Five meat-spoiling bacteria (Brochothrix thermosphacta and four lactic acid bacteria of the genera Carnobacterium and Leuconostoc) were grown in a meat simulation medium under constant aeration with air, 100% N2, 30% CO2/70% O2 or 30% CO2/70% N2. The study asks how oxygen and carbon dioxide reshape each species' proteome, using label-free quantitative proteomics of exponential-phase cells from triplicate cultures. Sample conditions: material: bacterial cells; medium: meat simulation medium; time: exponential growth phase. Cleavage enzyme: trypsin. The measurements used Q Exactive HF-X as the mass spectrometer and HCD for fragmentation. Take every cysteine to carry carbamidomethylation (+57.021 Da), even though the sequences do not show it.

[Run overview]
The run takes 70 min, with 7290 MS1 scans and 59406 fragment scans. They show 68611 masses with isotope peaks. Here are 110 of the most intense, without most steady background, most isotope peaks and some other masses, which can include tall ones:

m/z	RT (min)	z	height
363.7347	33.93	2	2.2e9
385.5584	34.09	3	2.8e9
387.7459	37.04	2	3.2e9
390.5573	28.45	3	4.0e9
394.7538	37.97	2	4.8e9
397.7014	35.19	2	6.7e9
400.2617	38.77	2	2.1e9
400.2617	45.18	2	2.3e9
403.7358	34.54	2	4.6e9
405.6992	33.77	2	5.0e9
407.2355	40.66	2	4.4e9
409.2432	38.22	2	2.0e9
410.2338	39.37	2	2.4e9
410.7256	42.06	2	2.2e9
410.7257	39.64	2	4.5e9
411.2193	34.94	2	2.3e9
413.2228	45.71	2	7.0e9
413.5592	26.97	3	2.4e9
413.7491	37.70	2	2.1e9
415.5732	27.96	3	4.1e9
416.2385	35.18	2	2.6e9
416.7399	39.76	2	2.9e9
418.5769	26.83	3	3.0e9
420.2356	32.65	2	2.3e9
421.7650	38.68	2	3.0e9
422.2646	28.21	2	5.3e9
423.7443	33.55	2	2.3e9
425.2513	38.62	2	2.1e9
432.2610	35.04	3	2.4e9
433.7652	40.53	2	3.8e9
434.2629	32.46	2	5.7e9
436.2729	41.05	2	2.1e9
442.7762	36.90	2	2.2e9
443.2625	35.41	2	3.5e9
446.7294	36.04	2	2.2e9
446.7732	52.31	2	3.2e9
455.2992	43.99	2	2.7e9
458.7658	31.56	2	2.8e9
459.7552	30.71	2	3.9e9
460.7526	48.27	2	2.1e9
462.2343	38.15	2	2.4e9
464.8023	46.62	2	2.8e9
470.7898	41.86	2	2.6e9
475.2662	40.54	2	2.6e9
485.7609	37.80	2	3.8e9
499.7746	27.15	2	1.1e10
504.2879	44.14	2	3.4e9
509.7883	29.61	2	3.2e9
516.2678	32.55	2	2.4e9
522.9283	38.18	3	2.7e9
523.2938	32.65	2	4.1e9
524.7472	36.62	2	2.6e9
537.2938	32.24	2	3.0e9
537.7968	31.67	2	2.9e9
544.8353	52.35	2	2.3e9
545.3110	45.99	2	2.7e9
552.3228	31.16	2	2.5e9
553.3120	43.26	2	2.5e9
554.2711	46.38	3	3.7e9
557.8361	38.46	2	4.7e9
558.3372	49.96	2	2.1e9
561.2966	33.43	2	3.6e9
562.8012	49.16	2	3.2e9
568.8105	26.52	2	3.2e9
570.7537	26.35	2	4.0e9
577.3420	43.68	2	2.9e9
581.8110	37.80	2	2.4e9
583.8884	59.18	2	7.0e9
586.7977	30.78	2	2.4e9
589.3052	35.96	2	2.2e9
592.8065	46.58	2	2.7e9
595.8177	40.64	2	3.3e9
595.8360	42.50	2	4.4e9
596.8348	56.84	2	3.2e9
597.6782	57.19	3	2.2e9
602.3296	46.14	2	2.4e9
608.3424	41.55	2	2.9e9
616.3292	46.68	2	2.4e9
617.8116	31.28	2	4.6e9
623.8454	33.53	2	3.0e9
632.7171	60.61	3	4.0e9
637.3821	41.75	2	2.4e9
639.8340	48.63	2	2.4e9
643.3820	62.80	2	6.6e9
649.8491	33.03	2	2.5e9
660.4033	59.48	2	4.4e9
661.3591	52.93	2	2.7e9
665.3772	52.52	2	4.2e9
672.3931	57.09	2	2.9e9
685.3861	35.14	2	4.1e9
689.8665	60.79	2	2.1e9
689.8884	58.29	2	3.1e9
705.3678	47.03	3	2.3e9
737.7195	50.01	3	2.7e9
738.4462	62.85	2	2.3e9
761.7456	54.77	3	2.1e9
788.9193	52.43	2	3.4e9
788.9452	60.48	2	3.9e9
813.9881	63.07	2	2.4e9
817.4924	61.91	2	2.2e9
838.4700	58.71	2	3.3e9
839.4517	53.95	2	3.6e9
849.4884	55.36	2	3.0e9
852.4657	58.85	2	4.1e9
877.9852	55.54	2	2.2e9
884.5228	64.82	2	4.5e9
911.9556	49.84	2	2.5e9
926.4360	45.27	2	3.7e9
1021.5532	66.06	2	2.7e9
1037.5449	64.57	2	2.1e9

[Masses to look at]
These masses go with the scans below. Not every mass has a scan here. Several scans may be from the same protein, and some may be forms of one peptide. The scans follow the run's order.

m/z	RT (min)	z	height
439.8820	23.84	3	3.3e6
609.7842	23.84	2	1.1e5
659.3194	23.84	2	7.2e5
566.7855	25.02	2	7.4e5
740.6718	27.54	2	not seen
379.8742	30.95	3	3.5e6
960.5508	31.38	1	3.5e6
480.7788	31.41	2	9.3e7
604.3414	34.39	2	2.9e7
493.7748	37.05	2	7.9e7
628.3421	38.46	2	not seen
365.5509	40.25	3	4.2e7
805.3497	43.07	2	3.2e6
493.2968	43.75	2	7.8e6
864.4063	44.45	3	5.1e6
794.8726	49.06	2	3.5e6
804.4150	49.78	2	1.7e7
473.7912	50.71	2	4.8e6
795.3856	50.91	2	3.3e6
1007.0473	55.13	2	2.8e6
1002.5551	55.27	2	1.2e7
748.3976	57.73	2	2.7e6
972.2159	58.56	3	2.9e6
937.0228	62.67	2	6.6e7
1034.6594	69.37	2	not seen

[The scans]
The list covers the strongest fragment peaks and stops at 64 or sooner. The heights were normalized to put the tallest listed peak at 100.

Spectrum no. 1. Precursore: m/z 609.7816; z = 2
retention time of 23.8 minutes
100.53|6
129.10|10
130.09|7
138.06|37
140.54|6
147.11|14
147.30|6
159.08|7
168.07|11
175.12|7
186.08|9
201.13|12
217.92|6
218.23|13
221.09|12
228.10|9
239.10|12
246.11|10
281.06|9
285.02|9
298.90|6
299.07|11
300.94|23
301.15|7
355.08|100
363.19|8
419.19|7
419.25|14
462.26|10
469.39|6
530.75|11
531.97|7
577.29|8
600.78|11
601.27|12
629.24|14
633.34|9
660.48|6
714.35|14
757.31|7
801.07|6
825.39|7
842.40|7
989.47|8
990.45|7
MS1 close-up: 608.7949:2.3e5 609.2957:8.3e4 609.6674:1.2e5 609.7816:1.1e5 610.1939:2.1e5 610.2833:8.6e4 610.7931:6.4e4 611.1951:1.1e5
Proposed sequence: TGSMQHDVSEK (prob. 99%)
Assignments: 129.10: y1-18, 130.09: y1-17, 147.11: y1, 159.08: b2, 228.10: b3-18, 246.11: b3, 363.19: y3, 462.26: y4, 530.75: y9^2, 577.29: y5, 600.78: prec-18^2, 601.27: prec-17^2, 714.35: y6, 757.31: b7, 825.39: y7-17, 842.40: y7

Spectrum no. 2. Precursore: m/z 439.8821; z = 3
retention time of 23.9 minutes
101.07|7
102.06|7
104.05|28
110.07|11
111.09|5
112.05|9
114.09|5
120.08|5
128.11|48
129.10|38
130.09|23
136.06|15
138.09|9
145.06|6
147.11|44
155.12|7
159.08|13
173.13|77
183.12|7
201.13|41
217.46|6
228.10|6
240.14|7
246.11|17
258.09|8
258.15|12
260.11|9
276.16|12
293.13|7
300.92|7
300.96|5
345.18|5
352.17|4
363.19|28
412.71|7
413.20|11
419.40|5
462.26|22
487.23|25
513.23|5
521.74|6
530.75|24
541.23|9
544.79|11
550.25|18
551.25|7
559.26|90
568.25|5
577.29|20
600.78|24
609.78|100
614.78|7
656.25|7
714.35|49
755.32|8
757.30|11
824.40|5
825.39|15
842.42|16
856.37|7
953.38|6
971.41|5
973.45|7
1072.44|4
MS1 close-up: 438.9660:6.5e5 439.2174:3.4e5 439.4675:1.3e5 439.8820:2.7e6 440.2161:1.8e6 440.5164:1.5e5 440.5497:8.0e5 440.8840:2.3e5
Relative to scan 1, this peptide measures about 99.08 Da heavier. The two peak together, so the shorter may have broken off the longer in the ion source. The peaks in common include that scan's y1, y3, y4, y5, y6, y7 and y9^2. Shifted by that mass: scan 1's b2 to 258.15 (b3 here), b3 to 345.18 (b4 here), b7 to 856.37 (b8 here).
Proposed sequence: VTGSMQHDVSEK (prob. 99%)
Assignments: 101.07: immonium Q, 102.06: immonium E, 104.05: immonium M, 110.07: immonium H, 129.10: y1-18, 130.09: y1-17, 145.06: GS internal, 147.11: y1, 159.08: TG internal, 173.13: a2, 183.12: b2-18, 201.13: b2, 228.10: TGS-18 internal, 240.14: b3-18, 246.11: TGS internal, 258.15: b3, 260.11: MQ internal, 276.16: y2, 345.18: b4, 352.17: HDV internal, 363.19: y3, 412.71: y7-18^2, 413.20: y7-17^2, 462.26: y4, 487.23: y8^2, 513.23: b10-17^2, 521.74: b10^2, 530.75: y9^2, 550.25: y10-18^2, 559.26: y10^2, 577.29: y5, 600.78: y11-18^2, 609.78: y11^2, 714.35: y6, 824.40: y7-18, 825.39: y7-17, 842.42: y7, 856.37: b8

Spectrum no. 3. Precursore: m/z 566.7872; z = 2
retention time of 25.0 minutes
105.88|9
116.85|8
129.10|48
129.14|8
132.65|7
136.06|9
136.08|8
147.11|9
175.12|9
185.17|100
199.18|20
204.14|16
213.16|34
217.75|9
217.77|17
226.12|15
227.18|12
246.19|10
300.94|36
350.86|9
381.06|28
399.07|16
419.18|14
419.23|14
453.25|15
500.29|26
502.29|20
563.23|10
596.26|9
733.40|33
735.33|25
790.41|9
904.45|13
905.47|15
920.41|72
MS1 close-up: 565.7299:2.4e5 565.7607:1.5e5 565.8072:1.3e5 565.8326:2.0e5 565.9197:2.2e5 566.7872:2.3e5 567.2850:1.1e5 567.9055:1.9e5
Proposed sequence: LVGQTADEN(deam)GK (prob. 95%)
Assignments: 129.10: y1-18, 147.11: y1, 185.17: a2, 204.14: y2, 213.16: b2, 735.33: y7, 920.41: y9

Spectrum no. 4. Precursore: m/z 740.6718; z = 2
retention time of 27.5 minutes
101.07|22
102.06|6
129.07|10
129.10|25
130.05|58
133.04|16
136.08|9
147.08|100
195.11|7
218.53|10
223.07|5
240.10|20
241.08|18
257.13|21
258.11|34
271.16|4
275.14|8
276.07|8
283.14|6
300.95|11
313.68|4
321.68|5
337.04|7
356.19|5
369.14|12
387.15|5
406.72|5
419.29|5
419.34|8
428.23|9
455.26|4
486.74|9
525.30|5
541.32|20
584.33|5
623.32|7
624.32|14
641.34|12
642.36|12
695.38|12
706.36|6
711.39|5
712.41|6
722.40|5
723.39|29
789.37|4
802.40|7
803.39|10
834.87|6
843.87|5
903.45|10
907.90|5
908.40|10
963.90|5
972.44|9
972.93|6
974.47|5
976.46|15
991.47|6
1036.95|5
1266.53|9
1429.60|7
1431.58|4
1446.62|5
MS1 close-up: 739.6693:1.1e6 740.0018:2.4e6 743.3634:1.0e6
Proposed sequence: unidentified

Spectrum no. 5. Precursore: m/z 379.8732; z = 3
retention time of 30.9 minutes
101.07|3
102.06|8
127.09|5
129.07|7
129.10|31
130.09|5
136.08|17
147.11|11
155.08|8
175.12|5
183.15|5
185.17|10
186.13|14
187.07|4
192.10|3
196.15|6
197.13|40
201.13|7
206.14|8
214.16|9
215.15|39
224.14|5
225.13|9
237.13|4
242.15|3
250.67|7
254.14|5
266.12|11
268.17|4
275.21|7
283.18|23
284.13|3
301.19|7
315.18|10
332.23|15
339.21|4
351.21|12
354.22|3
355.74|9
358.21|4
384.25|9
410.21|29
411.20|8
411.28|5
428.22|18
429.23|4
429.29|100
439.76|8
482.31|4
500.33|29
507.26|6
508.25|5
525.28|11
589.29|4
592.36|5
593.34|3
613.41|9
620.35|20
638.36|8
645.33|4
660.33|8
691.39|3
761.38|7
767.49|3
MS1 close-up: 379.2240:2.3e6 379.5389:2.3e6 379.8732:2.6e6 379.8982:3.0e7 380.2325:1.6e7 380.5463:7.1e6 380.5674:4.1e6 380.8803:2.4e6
Proposed sequence: no reliable match

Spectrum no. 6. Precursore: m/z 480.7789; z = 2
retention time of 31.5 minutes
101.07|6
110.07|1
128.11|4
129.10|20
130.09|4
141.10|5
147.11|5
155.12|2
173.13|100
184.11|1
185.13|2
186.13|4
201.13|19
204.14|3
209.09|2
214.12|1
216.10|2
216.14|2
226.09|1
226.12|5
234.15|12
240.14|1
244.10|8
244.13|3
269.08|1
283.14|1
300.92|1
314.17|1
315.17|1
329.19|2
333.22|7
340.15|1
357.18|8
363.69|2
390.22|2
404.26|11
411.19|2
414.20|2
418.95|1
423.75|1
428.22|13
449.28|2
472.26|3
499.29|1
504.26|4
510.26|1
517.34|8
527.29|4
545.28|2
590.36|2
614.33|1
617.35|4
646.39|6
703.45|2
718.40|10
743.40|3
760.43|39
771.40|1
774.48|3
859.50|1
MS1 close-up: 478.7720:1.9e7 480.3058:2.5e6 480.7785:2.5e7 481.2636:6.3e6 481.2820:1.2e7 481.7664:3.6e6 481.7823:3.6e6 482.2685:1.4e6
Proposed sequence: TVNEIAVSK (prob. 99%)
Assignments: 129.10: y1-18, 130.09: y1-17, 147.11: y1, 173.13: a2, 185.13: IA internal, 186.13: VN-28 internal, 201.13: b2, 214.12: VN internal, 216.10: NE-28 internal, 216.14: y2-18, 226.09: NE-18 internal, 234.15: y2, 244.10: NE internal, 314.17: EIA internal, 315.17: b3, 333.22: y3, 357.18: NEI internal, 404.26: y4, 428.22: NEIA internal, 517.34: y5, 646.39: y6, 743.40: y7-17, 760.43: y7, 859.50: y8

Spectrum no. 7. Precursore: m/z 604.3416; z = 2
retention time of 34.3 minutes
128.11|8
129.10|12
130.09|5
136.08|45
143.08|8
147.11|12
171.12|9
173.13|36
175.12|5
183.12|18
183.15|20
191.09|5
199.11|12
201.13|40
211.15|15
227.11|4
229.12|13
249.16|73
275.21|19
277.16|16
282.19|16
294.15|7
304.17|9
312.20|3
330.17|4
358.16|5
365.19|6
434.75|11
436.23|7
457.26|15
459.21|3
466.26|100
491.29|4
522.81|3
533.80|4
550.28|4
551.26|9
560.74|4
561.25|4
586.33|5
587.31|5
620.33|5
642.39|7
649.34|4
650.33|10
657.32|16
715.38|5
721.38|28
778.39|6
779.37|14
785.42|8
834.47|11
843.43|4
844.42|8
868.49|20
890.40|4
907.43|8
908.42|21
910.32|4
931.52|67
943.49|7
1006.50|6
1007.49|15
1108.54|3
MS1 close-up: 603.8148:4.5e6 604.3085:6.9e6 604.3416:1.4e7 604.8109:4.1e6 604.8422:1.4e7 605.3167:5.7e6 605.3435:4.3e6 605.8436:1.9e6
Proposed sequence: YLPLTETDKK (prob. 99%)
Assignments: 129.10: y1-18, 130.09: y1-17, 136.08: immonium Y, 147.11: y1, 183.15: LP-28 internal, 211.15: LP internal, 249.16: a2, 275.21: y2, 277.16: b2, 312.20: PLT internal, 457.26: y8-18^2, 466.26: y8^2, 491.29: y4, 522.81: y9^2, 620.33: y5, 657.32: PLTETD internal, 721.38: y6, 834.47: y7, 931.52: y8

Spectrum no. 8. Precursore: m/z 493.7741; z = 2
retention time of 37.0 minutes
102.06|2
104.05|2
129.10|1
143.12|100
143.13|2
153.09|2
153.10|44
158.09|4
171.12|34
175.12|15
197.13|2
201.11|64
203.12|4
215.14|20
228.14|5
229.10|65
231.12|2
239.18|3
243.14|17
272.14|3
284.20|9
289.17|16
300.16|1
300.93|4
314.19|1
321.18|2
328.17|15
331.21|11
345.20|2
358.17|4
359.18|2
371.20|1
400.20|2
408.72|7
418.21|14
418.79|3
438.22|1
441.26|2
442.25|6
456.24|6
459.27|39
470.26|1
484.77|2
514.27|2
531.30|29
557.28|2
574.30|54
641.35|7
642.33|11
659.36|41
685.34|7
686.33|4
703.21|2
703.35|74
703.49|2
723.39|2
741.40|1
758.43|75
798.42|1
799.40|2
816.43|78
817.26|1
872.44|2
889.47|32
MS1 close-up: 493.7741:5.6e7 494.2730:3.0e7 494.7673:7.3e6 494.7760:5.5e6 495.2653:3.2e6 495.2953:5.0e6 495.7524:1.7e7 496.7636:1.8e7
Proposed sequence: GILEDQGVR (prob. 99%)
Assignments: 102.06: immonium E, 143.12: a2, 153.10: b2-18, 158.09: y1-17, 171.12: b2, 175.12: y1, 215.14: LE-28 internal, 243.14: LE internal, 284.20: b3, 314.19: y3-17, 331.21: y3, 358.17: LED internal, 400.20: y7-17^2, 408.72: y7^2, 441.26: y4-18, 442.25: y4-17, 459.27: y4, 484.77: prec-18^2, 557.28: y5-17, 574.30: y5, 685.34: y6-18, 703.35: y6, 798.42: y7-18, 799.40: y7-17, 816.43: y7

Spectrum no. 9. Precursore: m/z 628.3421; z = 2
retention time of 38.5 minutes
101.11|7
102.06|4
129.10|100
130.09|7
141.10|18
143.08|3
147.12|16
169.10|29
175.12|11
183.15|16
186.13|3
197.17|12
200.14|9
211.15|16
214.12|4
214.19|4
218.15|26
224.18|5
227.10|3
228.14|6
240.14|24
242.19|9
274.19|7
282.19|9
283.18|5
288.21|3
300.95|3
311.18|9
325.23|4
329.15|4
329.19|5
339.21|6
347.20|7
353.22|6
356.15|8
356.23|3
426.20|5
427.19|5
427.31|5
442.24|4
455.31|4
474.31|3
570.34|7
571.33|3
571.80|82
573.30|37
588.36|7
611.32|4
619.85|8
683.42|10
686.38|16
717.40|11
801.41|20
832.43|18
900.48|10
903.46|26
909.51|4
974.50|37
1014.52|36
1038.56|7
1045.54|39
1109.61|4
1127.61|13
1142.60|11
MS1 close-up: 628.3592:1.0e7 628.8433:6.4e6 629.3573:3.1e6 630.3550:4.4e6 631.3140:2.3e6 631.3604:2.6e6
Proposed sequence: IPAAADENSLVR (prob. 99%)
Assignments: 102.06: immonium E, 175.12: y1, 183.15: a2, 211.15: b2, 214.12: AAA internal, 240.14: PAA internal, 274.19: y2, 282.19: b3, 311.18: PAAA internal, 325.23: a4, 329.15: AAAD internal, 353.22: b4, 426.20: PAAAD internal, 474.31: y4, 571.33: y5-17, 571.80: y11^2, 588.36: y5, 717.40: y6, 832.43: y7, 903.46: y8, 974.50: y9, 1045.54: y10, 1142.60: y11
Probable co-eluting peptide: KINVDLPEEAK [z=2] - 147.12: y1, 218.15: y2, 242.19: b2, 347.20: y3, 356.23: b3, 455.31: b4, 570.34: b5, 573.30: y5, 683.42: b6, 686.38: y6, 801.41: y7, 900.48: y8, 909.51: b8, 1014.52: y9, 1038.56: b9, 1109.61: b10, 1127.61: y10

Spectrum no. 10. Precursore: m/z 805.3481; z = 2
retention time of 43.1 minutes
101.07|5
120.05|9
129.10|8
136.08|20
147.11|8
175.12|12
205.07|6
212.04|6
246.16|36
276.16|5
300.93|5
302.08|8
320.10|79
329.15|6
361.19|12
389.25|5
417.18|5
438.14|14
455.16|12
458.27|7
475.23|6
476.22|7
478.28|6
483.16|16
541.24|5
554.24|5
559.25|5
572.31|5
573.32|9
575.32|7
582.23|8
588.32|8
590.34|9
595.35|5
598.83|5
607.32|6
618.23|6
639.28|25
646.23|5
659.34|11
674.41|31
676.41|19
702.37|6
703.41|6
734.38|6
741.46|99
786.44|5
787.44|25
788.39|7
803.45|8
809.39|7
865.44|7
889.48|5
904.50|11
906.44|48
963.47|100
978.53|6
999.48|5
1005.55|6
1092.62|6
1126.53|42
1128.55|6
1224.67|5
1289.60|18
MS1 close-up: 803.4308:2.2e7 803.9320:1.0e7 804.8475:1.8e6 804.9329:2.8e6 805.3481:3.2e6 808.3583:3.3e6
Proposed sequence: DGM(ox)YYGPGIYDDAR isolated at M+1 (prob. 99%)
Assignments: 136.08: immonium Y, 175.12: y1, 205.07: GM(ox) internal, 246.16: y2, 302.08: b3-18, 320.10: b3, 361.19: y3, 455.16: a4, 476.22: y4, 483.16: b4, 582.23: b5-64, 618.23: a5, 639.28: y5, 646.23: b5, 809.39: y7, 906.44: y8, 963.47: y9, 1126.53: y10, 1289.60: y11

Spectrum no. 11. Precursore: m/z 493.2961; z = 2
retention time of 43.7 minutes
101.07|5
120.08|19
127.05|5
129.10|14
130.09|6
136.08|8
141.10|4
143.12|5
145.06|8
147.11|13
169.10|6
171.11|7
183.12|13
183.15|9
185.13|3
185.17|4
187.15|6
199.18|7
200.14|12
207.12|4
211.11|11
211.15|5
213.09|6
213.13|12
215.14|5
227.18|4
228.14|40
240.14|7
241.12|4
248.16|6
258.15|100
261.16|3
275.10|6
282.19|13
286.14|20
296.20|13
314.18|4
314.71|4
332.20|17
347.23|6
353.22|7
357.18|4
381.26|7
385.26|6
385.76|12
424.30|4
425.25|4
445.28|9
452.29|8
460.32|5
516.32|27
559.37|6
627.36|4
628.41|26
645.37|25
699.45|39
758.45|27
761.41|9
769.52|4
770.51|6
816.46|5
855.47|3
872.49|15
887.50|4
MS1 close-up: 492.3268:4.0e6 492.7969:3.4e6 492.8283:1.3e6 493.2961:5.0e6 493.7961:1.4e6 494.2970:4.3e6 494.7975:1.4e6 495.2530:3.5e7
Proposed sequence: LNIEALGQK (prob. 99%)
Assignments: 101.07: immonium Q, 129.10: y1-18, 130.09: y1-17, 143.12: LG-28 internal, 147.11: y1, 171.11: LG internal, 185.13: AL internal, 200.14: a2, 211.11: b2-17, 228.14: b2, 258.15: y2-17, 314.18: IEA internal, 332.20: y3, 357.18: NIE internal, 445.28: y4, 516.32: y5, 627.36: y6-18, 645.37: y6, 758.45: y7, 855.47: y8-17, 872.49: y8

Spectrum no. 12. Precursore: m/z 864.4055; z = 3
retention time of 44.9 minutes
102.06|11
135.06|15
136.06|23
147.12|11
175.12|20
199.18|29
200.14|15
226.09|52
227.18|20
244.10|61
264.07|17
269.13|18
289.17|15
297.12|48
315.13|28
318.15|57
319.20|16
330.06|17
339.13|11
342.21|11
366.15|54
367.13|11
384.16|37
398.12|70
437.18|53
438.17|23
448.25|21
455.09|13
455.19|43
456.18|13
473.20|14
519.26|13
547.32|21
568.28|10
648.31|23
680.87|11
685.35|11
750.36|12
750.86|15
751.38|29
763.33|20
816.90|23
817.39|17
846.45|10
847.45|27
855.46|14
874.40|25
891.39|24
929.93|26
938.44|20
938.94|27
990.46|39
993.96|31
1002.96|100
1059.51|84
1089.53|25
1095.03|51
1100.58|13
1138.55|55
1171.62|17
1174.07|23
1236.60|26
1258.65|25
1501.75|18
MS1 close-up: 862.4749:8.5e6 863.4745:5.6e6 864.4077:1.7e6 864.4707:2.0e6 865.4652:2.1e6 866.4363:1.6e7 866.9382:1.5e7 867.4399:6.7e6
Proposed sequence: unassigned

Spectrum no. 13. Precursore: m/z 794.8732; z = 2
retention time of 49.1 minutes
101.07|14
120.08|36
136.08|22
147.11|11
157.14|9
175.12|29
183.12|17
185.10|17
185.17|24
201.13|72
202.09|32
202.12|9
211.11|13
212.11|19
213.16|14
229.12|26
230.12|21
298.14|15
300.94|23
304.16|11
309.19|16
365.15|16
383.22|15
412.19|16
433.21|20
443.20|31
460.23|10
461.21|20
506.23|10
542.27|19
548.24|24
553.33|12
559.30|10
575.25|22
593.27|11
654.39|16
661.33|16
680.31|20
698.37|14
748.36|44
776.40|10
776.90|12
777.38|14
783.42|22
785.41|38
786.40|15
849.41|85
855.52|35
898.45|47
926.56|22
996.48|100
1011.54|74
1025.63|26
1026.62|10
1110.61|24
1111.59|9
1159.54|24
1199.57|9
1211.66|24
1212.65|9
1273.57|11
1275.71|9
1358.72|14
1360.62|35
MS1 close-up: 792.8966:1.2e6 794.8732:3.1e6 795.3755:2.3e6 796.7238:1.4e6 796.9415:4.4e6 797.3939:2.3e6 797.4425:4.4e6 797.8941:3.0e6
Proposed sequence: EVSNYFTSLDEER (prob. 99%)
Assignments: 120.08: immonium F, 136.08: immonium Y, 175.12: y1, 201.13: a2, 202.09: SN internal, 211.11: b2-18, 229.12: b2, 298.14: b3-18, 304.16: y2, 365.15: SNY internal, 412.19: b4-18, 433.21: y3, 548.24: y4, 575.25: b5-18, 593.27: b5, 661.33: y5, 748.36: y6, 849.41: y7, 996.48: y8, 1159.54: y9, 1360.62: y11

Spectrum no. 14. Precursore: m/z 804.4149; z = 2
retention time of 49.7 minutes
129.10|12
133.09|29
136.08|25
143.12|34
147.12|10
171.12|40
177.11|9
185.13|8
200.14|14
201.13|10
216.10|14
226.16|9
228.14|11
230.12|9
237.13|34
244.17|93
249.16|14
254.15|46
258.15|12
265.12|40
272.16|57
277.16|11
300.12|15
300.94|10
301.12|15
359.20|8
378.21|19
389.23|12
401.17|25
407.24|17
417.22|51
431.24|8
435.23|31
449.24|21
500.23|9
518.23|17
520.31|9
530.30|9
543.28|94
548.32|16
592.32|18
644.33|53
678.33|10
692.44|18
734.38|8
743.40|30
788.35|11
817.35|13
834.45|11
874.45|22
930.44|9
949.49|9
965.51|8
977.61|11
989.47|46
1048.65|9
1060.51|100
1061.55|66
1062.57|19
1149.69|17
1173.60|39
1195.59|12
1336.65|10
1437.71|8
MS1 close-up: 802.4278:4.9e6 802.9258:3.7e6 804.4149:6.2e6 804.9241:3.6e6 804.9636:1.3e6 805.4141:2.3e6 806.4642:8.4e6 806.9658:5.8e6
Proposed sequence: AVTYIADMVTPSDPK (prob. 99%)
Assignments: 129.10: y1-18, 136.08: immonium Y, 143.12: a2, 147.12: y1, 171.12: b2, 185.13: IA internal, 201.13: VT internal, 226.16: y2-18, 237.13: TY-28 internal, 244.17: y2, 249.16: YI-28 internal, 254.15: b3-18, 265.12: TY internal, 272.16: b3, 277.16: YI internal, 300.12: PSD internal, 359.20: y3, 378.21: TYI internal, 401.17: TPSD internal, 407.24: a4, 417.22: b4-18, 435.23: b4, 449.24: TYIA internal, 530.30: b5-18, 543.28: y5, 548.32: b5, 644.33: y6, 734.38: b7, 743.40: y7, 874.45: y8, 989.47: y9, 1060.51: y10, 1173.60: y11, 1336.65: y12, 1437.71: y13

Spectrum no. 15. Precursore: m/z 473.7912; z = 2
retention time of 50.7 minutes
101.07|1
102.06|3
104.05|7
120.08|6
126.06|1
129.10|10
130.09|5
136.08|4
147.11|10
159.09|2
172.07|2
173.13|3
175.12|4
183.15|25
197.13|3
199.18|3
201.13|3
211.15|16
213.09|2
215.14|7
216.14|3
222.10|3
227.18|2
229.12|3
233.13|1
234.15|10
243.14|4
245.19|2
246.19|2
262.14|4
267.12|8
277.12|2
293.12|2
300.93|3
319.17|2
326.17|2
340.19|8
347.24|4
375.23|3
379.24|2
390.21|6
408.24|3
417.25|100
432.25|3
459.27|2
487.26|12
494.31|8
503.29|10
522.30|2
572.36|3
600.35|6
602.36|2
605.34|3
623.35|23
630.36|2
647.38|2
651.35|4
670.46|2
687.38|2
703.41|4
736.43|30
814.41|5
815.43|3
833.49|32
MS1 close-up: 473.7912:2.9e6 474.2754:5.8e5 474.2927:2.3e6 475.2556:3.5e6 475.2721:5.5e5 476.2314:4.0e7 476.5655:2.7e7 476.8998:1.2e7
Proposed sequence: IPLEFISK (prob. 99%)
Assignments: 102.06: immonium E, 120.08: immonium F, 129.10: y1-18, 130.09: y1-17, 147.11: y1, 173.13: IS-28 internal, 183.15: a2, 201.13: IS internal, 211.15: b2, 215.14: LE-28 internal, 216.14: y2-18, 234.15: y2, 243.14: LE internal, 277.12: EF internal, 340.19: PLE internal, 347.24: y3, 390.21: LEF internal, 408.24: y7-18^2, 417.25: y7^2, 487.26: PLEF internal, 494.31: y4, 503.29: LEFI internal, 572.36: a5, 600.35: b5, 605.34: y5-18, 623.35: y5, 687.38: PLEFIS internal, 736.43: y6, 833.49: y7

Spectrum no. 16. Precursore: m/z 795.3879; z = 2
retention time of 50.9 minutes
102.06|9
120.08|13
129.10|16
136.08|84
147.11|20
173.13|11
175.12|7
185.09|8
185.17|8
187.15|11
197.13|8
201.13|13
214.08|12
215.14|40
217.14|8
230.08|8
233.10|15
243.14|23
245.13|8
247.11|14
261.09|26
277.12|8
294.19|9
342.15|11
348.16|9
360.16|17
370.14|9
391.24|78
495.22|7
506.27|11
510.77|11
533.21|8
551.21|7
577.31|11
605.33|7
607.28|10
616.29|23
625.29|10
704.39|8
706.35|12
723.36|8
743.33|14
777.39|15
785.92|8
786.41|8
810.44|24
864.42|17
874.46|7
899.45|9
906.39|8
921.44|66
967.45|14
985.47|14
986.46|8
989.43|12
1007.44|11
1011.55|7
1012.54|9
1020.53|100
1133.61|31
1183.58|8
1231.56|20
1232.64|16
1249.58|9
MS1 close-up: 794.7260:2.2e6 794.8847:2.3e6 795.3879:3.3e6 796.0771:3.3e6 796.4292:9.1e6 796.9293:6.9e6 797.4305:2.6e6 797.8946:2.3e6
Proposed sequence: unidentified

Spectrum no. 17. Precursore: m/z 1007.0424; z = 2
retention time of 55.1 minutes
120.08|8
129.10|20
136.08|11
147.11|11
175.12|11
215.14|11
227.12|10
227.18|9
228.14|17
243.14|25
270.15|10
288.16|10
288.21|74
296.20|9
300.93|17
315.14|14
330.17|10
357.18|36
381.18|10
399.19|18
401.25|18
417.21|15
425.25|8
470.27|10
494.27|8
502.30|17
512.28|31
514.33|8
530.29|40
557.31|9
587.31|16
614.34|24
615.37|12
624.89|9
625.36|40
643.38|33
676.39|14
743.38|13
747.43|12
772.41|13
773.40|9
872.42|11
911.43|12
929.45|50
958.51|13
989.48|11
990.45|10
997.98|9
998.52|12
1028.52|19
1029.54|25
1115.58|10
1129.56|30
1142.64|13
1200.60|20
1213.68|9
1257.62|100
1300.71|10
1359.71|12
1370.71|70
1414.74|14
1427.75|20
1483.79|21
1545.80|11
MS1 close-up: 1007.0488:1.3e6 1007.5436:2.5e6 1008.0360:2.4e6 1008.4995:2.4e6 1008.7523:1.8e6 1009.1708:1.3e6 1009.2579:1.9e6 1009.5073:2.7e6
Proposed sequence: LESSLIIGATVGEEGPGDLR (prob. 99%)
Assignments: 175.12: y1, 215.14: a2, 227.18: LI internal, 243.14: b2, 270.15: SSL-18 internal, 288.16: SSL internal, 288.21: y2, 330.17: b3, 399.19: b4-18, 401.25: SSLI internal, 417.21: b4, 502.30: a5, 512.28: b5-18, 530.29: b5, 557.31: y5, 614.34: y6, 625.36: b6-18, 643.38: b6, 743.38: y7, 872.42: y8, 911.43: y9-18, 929.45: y9, 998.52: prec-17^2, 1028.52: y10, 1129.56: y11, 1200.60: y12, 1257.62: y13, 1370.71: y14, 1483.79: y15
Probable co-eluting peptide: LNELMNSAIAFHDAVIEK [z=2] - 147.11: y1, 228.14: b2, 357.18: b3, 470.27: b4, 958.51: y8, 1142.64: y10, 1213.68: y11, 1300.71: y12, 1545.80: y14

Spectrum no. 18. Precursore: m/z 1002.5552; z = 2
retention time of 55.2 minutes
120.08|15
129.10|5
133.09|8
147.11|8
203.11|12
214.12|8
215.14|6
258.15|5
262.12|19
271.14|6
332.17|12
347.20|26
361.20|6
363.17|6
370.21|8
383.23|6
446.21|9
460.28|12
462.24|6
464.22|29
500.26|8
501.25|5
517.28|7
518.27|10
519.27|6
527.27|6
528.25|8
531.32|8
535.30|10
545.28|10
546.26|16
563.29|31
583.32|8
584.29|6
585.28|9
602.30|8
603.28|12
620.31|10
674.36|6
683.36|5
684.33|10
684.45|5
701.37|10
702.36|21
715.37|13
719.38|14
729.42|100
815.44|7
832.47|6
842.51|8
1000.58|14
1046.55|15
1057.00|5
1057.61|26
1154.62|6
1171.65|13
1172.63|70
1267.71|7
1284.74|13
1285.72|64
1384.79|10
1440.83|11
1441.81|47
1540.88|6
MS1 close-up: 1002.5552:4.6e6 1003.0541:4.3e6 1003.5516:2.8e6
Proposed sequence: TTFNVGVIN(deam)GGTIPTAIAEK (prob. 98%)
Assignments: 120.08: immonium F, 129.10: y1-18, 147.11: y1, 203.11: b2, 214.12: NV internal, 215.14: TI internal, 258.15: y2-18, 262.12: FN internal, 271.14: NVG internal, 332.17: b3-18, 347.20: y3, 363.17: TFN internal, 370.21: NVGV internal, 383.23: IPTA internal, 446.21: b4-18, 460.28: y4, 462.24: TFNV internal, 464.22: b4, 531.32: y5, 535.30: a5, 545.28: b5-18, 546.26: b5-17, 563.29: b5, 583.32: PTAIAE internal, 603.28: b6-17, 620.31: b6, 701.37: b7-18, 702.36: b7-17, 719.38: b7, 729.42: y7, 815.44: b8-17, 832.47: b8, 842.51: y8, 1000.58: y10, 1057.61: y11, 1154.62: y12-18, 1172.63: y12, 1267.71: y13-18, 1285.72: y13, 1384.79: y14, 1441.81: y15, 1540.88: y16

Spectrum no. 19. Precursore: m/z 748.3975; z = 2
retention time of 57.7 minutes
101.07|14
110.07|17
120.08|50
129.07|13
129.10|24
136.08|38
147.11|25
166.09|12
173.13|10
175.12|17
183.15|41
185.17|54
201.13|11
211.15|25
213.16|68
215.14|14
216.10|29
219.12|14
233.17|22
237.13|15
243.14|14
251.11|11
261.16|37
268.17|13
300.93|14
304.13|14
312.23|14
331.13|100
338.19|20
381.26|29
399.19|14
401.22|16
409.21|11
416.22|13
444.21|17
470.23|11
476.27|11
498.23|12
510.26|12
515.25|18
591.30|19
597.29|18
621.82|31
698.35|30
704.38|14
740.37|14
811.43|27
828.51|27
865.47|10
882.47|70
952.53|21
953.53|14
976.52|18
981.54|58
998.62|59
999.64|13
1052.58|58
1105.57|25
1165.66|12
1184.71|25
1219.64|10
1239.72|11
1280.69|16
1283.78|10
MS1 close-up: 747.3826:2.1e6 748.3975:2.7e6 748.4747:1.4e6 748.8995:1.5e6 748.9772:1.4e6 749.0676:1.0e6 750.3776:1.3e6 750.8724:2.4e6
Proposed sequence: TNDLAVALTSTFDK (prob. 99%)
Assignments: 120.08: immonium F, 129.10: y1-18, 147.11: y1, 216.10: b2, 331.13: b3, 409.21: y3, 416.22: a4, 444.21: b4, 498.23: b5-17, 510.26: y4, 515.25: b5, 597.29: y5, 698.35: y6, 811.43: y7, 882.47: y8, 981.54: y9, 1052.58: y10, 1165.66: y11, 1280.69: y12
Probable co-eluting peptide: VIVSVGLAQNLAALK [z=2] - 213.16: b2, 312.23: b3, 828.51: y8, 998.62: y10, 1184.71: y12, 1283.78: y13

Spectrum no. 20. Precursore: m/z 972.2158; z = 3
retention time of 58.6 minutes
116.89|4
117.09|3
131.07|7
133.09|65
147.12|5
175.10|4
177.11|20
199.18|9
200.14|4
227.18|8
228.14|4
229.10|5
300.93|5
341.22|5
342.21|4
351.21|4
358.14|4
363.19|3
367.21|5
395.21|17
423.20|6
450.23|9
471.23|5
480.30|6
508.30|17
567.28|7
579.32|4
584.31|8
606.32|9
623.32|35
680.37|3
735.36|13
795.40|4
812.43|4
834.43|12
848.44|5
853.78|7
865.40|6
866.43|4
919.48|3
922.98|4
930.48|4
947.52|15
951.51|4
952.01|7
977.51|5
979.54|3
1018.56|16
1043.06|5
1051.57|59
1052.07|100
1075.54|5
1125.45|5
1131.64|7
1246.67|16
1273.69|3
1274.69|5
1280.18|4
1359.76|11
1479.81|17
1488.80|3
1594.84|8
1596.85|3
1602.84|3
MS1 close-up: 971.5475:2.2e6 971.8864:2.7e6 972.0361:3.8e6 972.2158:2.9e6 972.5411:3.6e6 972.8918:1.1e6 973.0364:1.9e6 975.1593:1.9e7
Proposed sequence: no confident match

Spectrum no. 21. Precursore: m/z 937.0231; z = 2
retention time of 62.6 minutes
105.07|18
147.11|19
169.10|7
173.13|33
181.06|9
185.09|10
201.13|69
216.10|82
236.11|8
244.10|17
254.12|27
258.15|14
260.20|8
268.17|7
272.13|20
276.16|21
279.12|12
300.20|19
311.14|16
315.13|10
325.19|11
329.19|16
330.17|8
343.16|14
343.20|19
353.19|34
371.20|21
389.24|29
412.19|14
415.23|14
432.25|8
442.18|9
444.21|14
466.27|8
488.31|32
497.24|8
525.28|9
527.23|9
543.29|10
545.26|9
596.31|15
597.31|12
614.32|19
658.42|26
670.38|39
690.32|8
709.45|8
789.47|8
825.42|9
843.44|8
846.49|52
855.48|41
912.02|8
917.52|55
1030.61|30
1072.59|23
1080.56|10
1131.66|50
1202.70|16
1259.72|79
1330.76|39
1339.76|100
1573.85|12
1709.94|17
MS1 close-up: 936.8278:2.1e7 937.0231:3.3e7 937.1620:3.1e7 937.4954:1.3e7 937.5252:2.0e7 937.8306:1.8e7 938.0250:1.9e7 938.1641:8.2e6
Proposed sequence: SLVDQAGATLAGMGIVIEK (prob. 99%)
Assignments: 147.11: y1, 173.13: a2, 201.13: b2, 244.10: DQ internal, 258.15: y2-18, 276.16: y2, 300.20: b3, 315.13: DQA internal, 343.16: VDQ internal, 343.20: GATL internal, 389.24: y3, 415.23: b4, 488.31: y4, 596.31: b6-18, 614.32: b6, 658.42: y6, 789.47: y7, 825.42: b9-18, 843.44: b9, 846.49: y8, 917.52: y9, 1030.61: y10, 1131.66: y11, 1202.70: y12, 1259.72: y13, 1330.76: y14, 1573.85: y16
Probable co-eluting peptide: SQLDTYFMLPSSVPAVSFEHAGAILK [z=3] - 216.10: b2, 260.20: y2, 329.19: b3, 444.21: b4, 545.26: b5, 709.45: y7, 1072.59: y10, 1339.76: y13, 1709.94: y17

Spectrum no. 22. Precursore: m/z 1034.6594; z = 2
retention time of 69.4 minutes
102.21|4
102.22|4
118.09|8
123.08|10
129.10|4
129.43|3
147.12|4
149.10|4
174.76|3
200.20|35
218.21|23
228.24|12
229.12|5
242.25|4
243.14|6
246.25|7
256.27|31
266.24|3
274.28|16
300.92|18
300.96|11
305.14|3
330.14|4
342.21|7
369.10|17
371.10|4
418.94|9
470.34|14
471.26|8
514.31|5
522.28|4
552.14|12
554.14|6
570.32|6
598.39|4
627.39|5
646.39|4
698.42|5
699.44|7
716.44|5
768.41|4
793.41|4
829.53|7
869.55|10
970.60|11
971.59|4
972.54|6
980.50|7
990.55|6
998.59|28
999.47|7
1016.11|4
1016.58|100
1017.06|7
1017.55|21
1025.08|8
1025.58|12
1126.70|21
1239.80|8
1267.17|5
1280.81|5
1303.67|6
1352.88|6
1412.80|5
Proposed sequence: AFITVLALLGVTGLTQPLLK (prob. 90%)
Assignments: 129.10: y1-18, 470.34: y4, 514.31: b5-18, 598.39: y5, 627.39: b6-18, 698.42: b7-18, 699.44: y6, 716.44: b7, 829.53: b8, 869.55: y8, 970.60: y9, 1126.70: y11, 1239.80: y12, 1352.88: y13

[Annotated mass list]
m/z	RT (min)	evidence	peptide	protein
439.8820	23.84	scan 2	VTGSMQHDVSEK	Lipoprotein (A0A1D2L5A6)
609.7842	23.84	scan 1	TGSMQHDVSEK	Lipoprotein (A0A1D2L5A6)
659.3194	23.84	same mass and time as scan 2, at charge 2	VTGSMQHDVSEK	Lipoprotein (A0A1D2L5A6)
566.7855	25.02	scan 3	LVGQTADEN(deam)GK	gcvPA
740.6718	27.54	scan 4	not assigned	-
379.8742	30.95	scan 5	not assigned	-
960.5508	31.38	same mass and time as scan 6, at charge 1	TVNEIAVSK	xpt
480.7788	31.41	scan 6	TVNEIAVSK	xpt
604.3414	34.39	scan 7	YLPLTETDKK	gcvPA
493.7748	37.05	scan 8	GILEDQGVR	xpt
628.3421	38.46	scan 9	IPAAADENSLVR	gcvPA
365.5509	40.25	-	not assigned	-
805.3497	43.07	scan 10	DGM(ox)YYGPGIYDDAR isolated at M+1	Peptidase M20 (A0A1D2LUS9)
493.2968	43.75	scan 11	LNIEALGQK	Lipoprotein (A0A1D2L5A6)
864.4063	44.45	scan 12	not assigned	-
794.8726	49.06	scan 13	EVSNYFTSLDEER	Lipoprotein (A0A1D2L5A6)
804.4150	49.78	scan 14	AVTYIADMVTPSDPK	Peptidase M20 (A0A1D2LUS9)
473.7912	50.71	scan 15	IPLEFISK	Lipoprotein (A0A1D2L5A6)
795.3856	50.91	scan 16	not assigned	-
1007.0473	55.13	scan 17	LESSLIIGATVGEEGPGDLR	Peptidase M20 (A0A1D2LUS9)
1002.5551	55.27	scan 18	TTFNVGVIN(deam)GGTIPTAIAEK	Peptidase M20 (A0A1D2LUS9)
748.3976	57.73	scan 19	TNDLAVALTSTFDK	Lipoprotein (A0A1D2L5A6)
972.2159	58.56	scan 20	not assigned	-
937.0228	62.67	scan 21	SLVDQAGATLAGMGIVIEK	xpt
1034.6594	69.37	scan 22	AFITVLALLGVTGLTQPLLK	Peptidase M20 (A0A1D2LUS9)

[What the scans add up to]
- Scans 1, 2, 11, 13, 15 and 19: 6 peptides of Lipoprotein (CNY62_07425, A0A1D2L5A6). These scans cover residues 75-86, 92-108, 173-185 and 248-261 of its 388 residues.
- Scans 3, 7 and 9: 3 peptides of Probable glycine dehydrogenase (decarboxylating) subunit 1 (gcvPA, A0A1D2LBI4). These scans cover residues 6-15, 45-56 and 296-306 of its 448 residues.
- Scans 6, 8 and 21: 3 peptides of Xanthine phosphoribosyltransferase (xpt, A0A1D2K871). These scans cover residues 103-111, 138-156 and 163-171 of its 193 residues.
- Scans 10, 14, 17, 18 and 22: 5 peptides of Peptidase M20 (CNY62_03945, A0A1D2LUS9). These scans cover residues 118-131, 150-169, 232-266 and 400-419 of its 422 residues.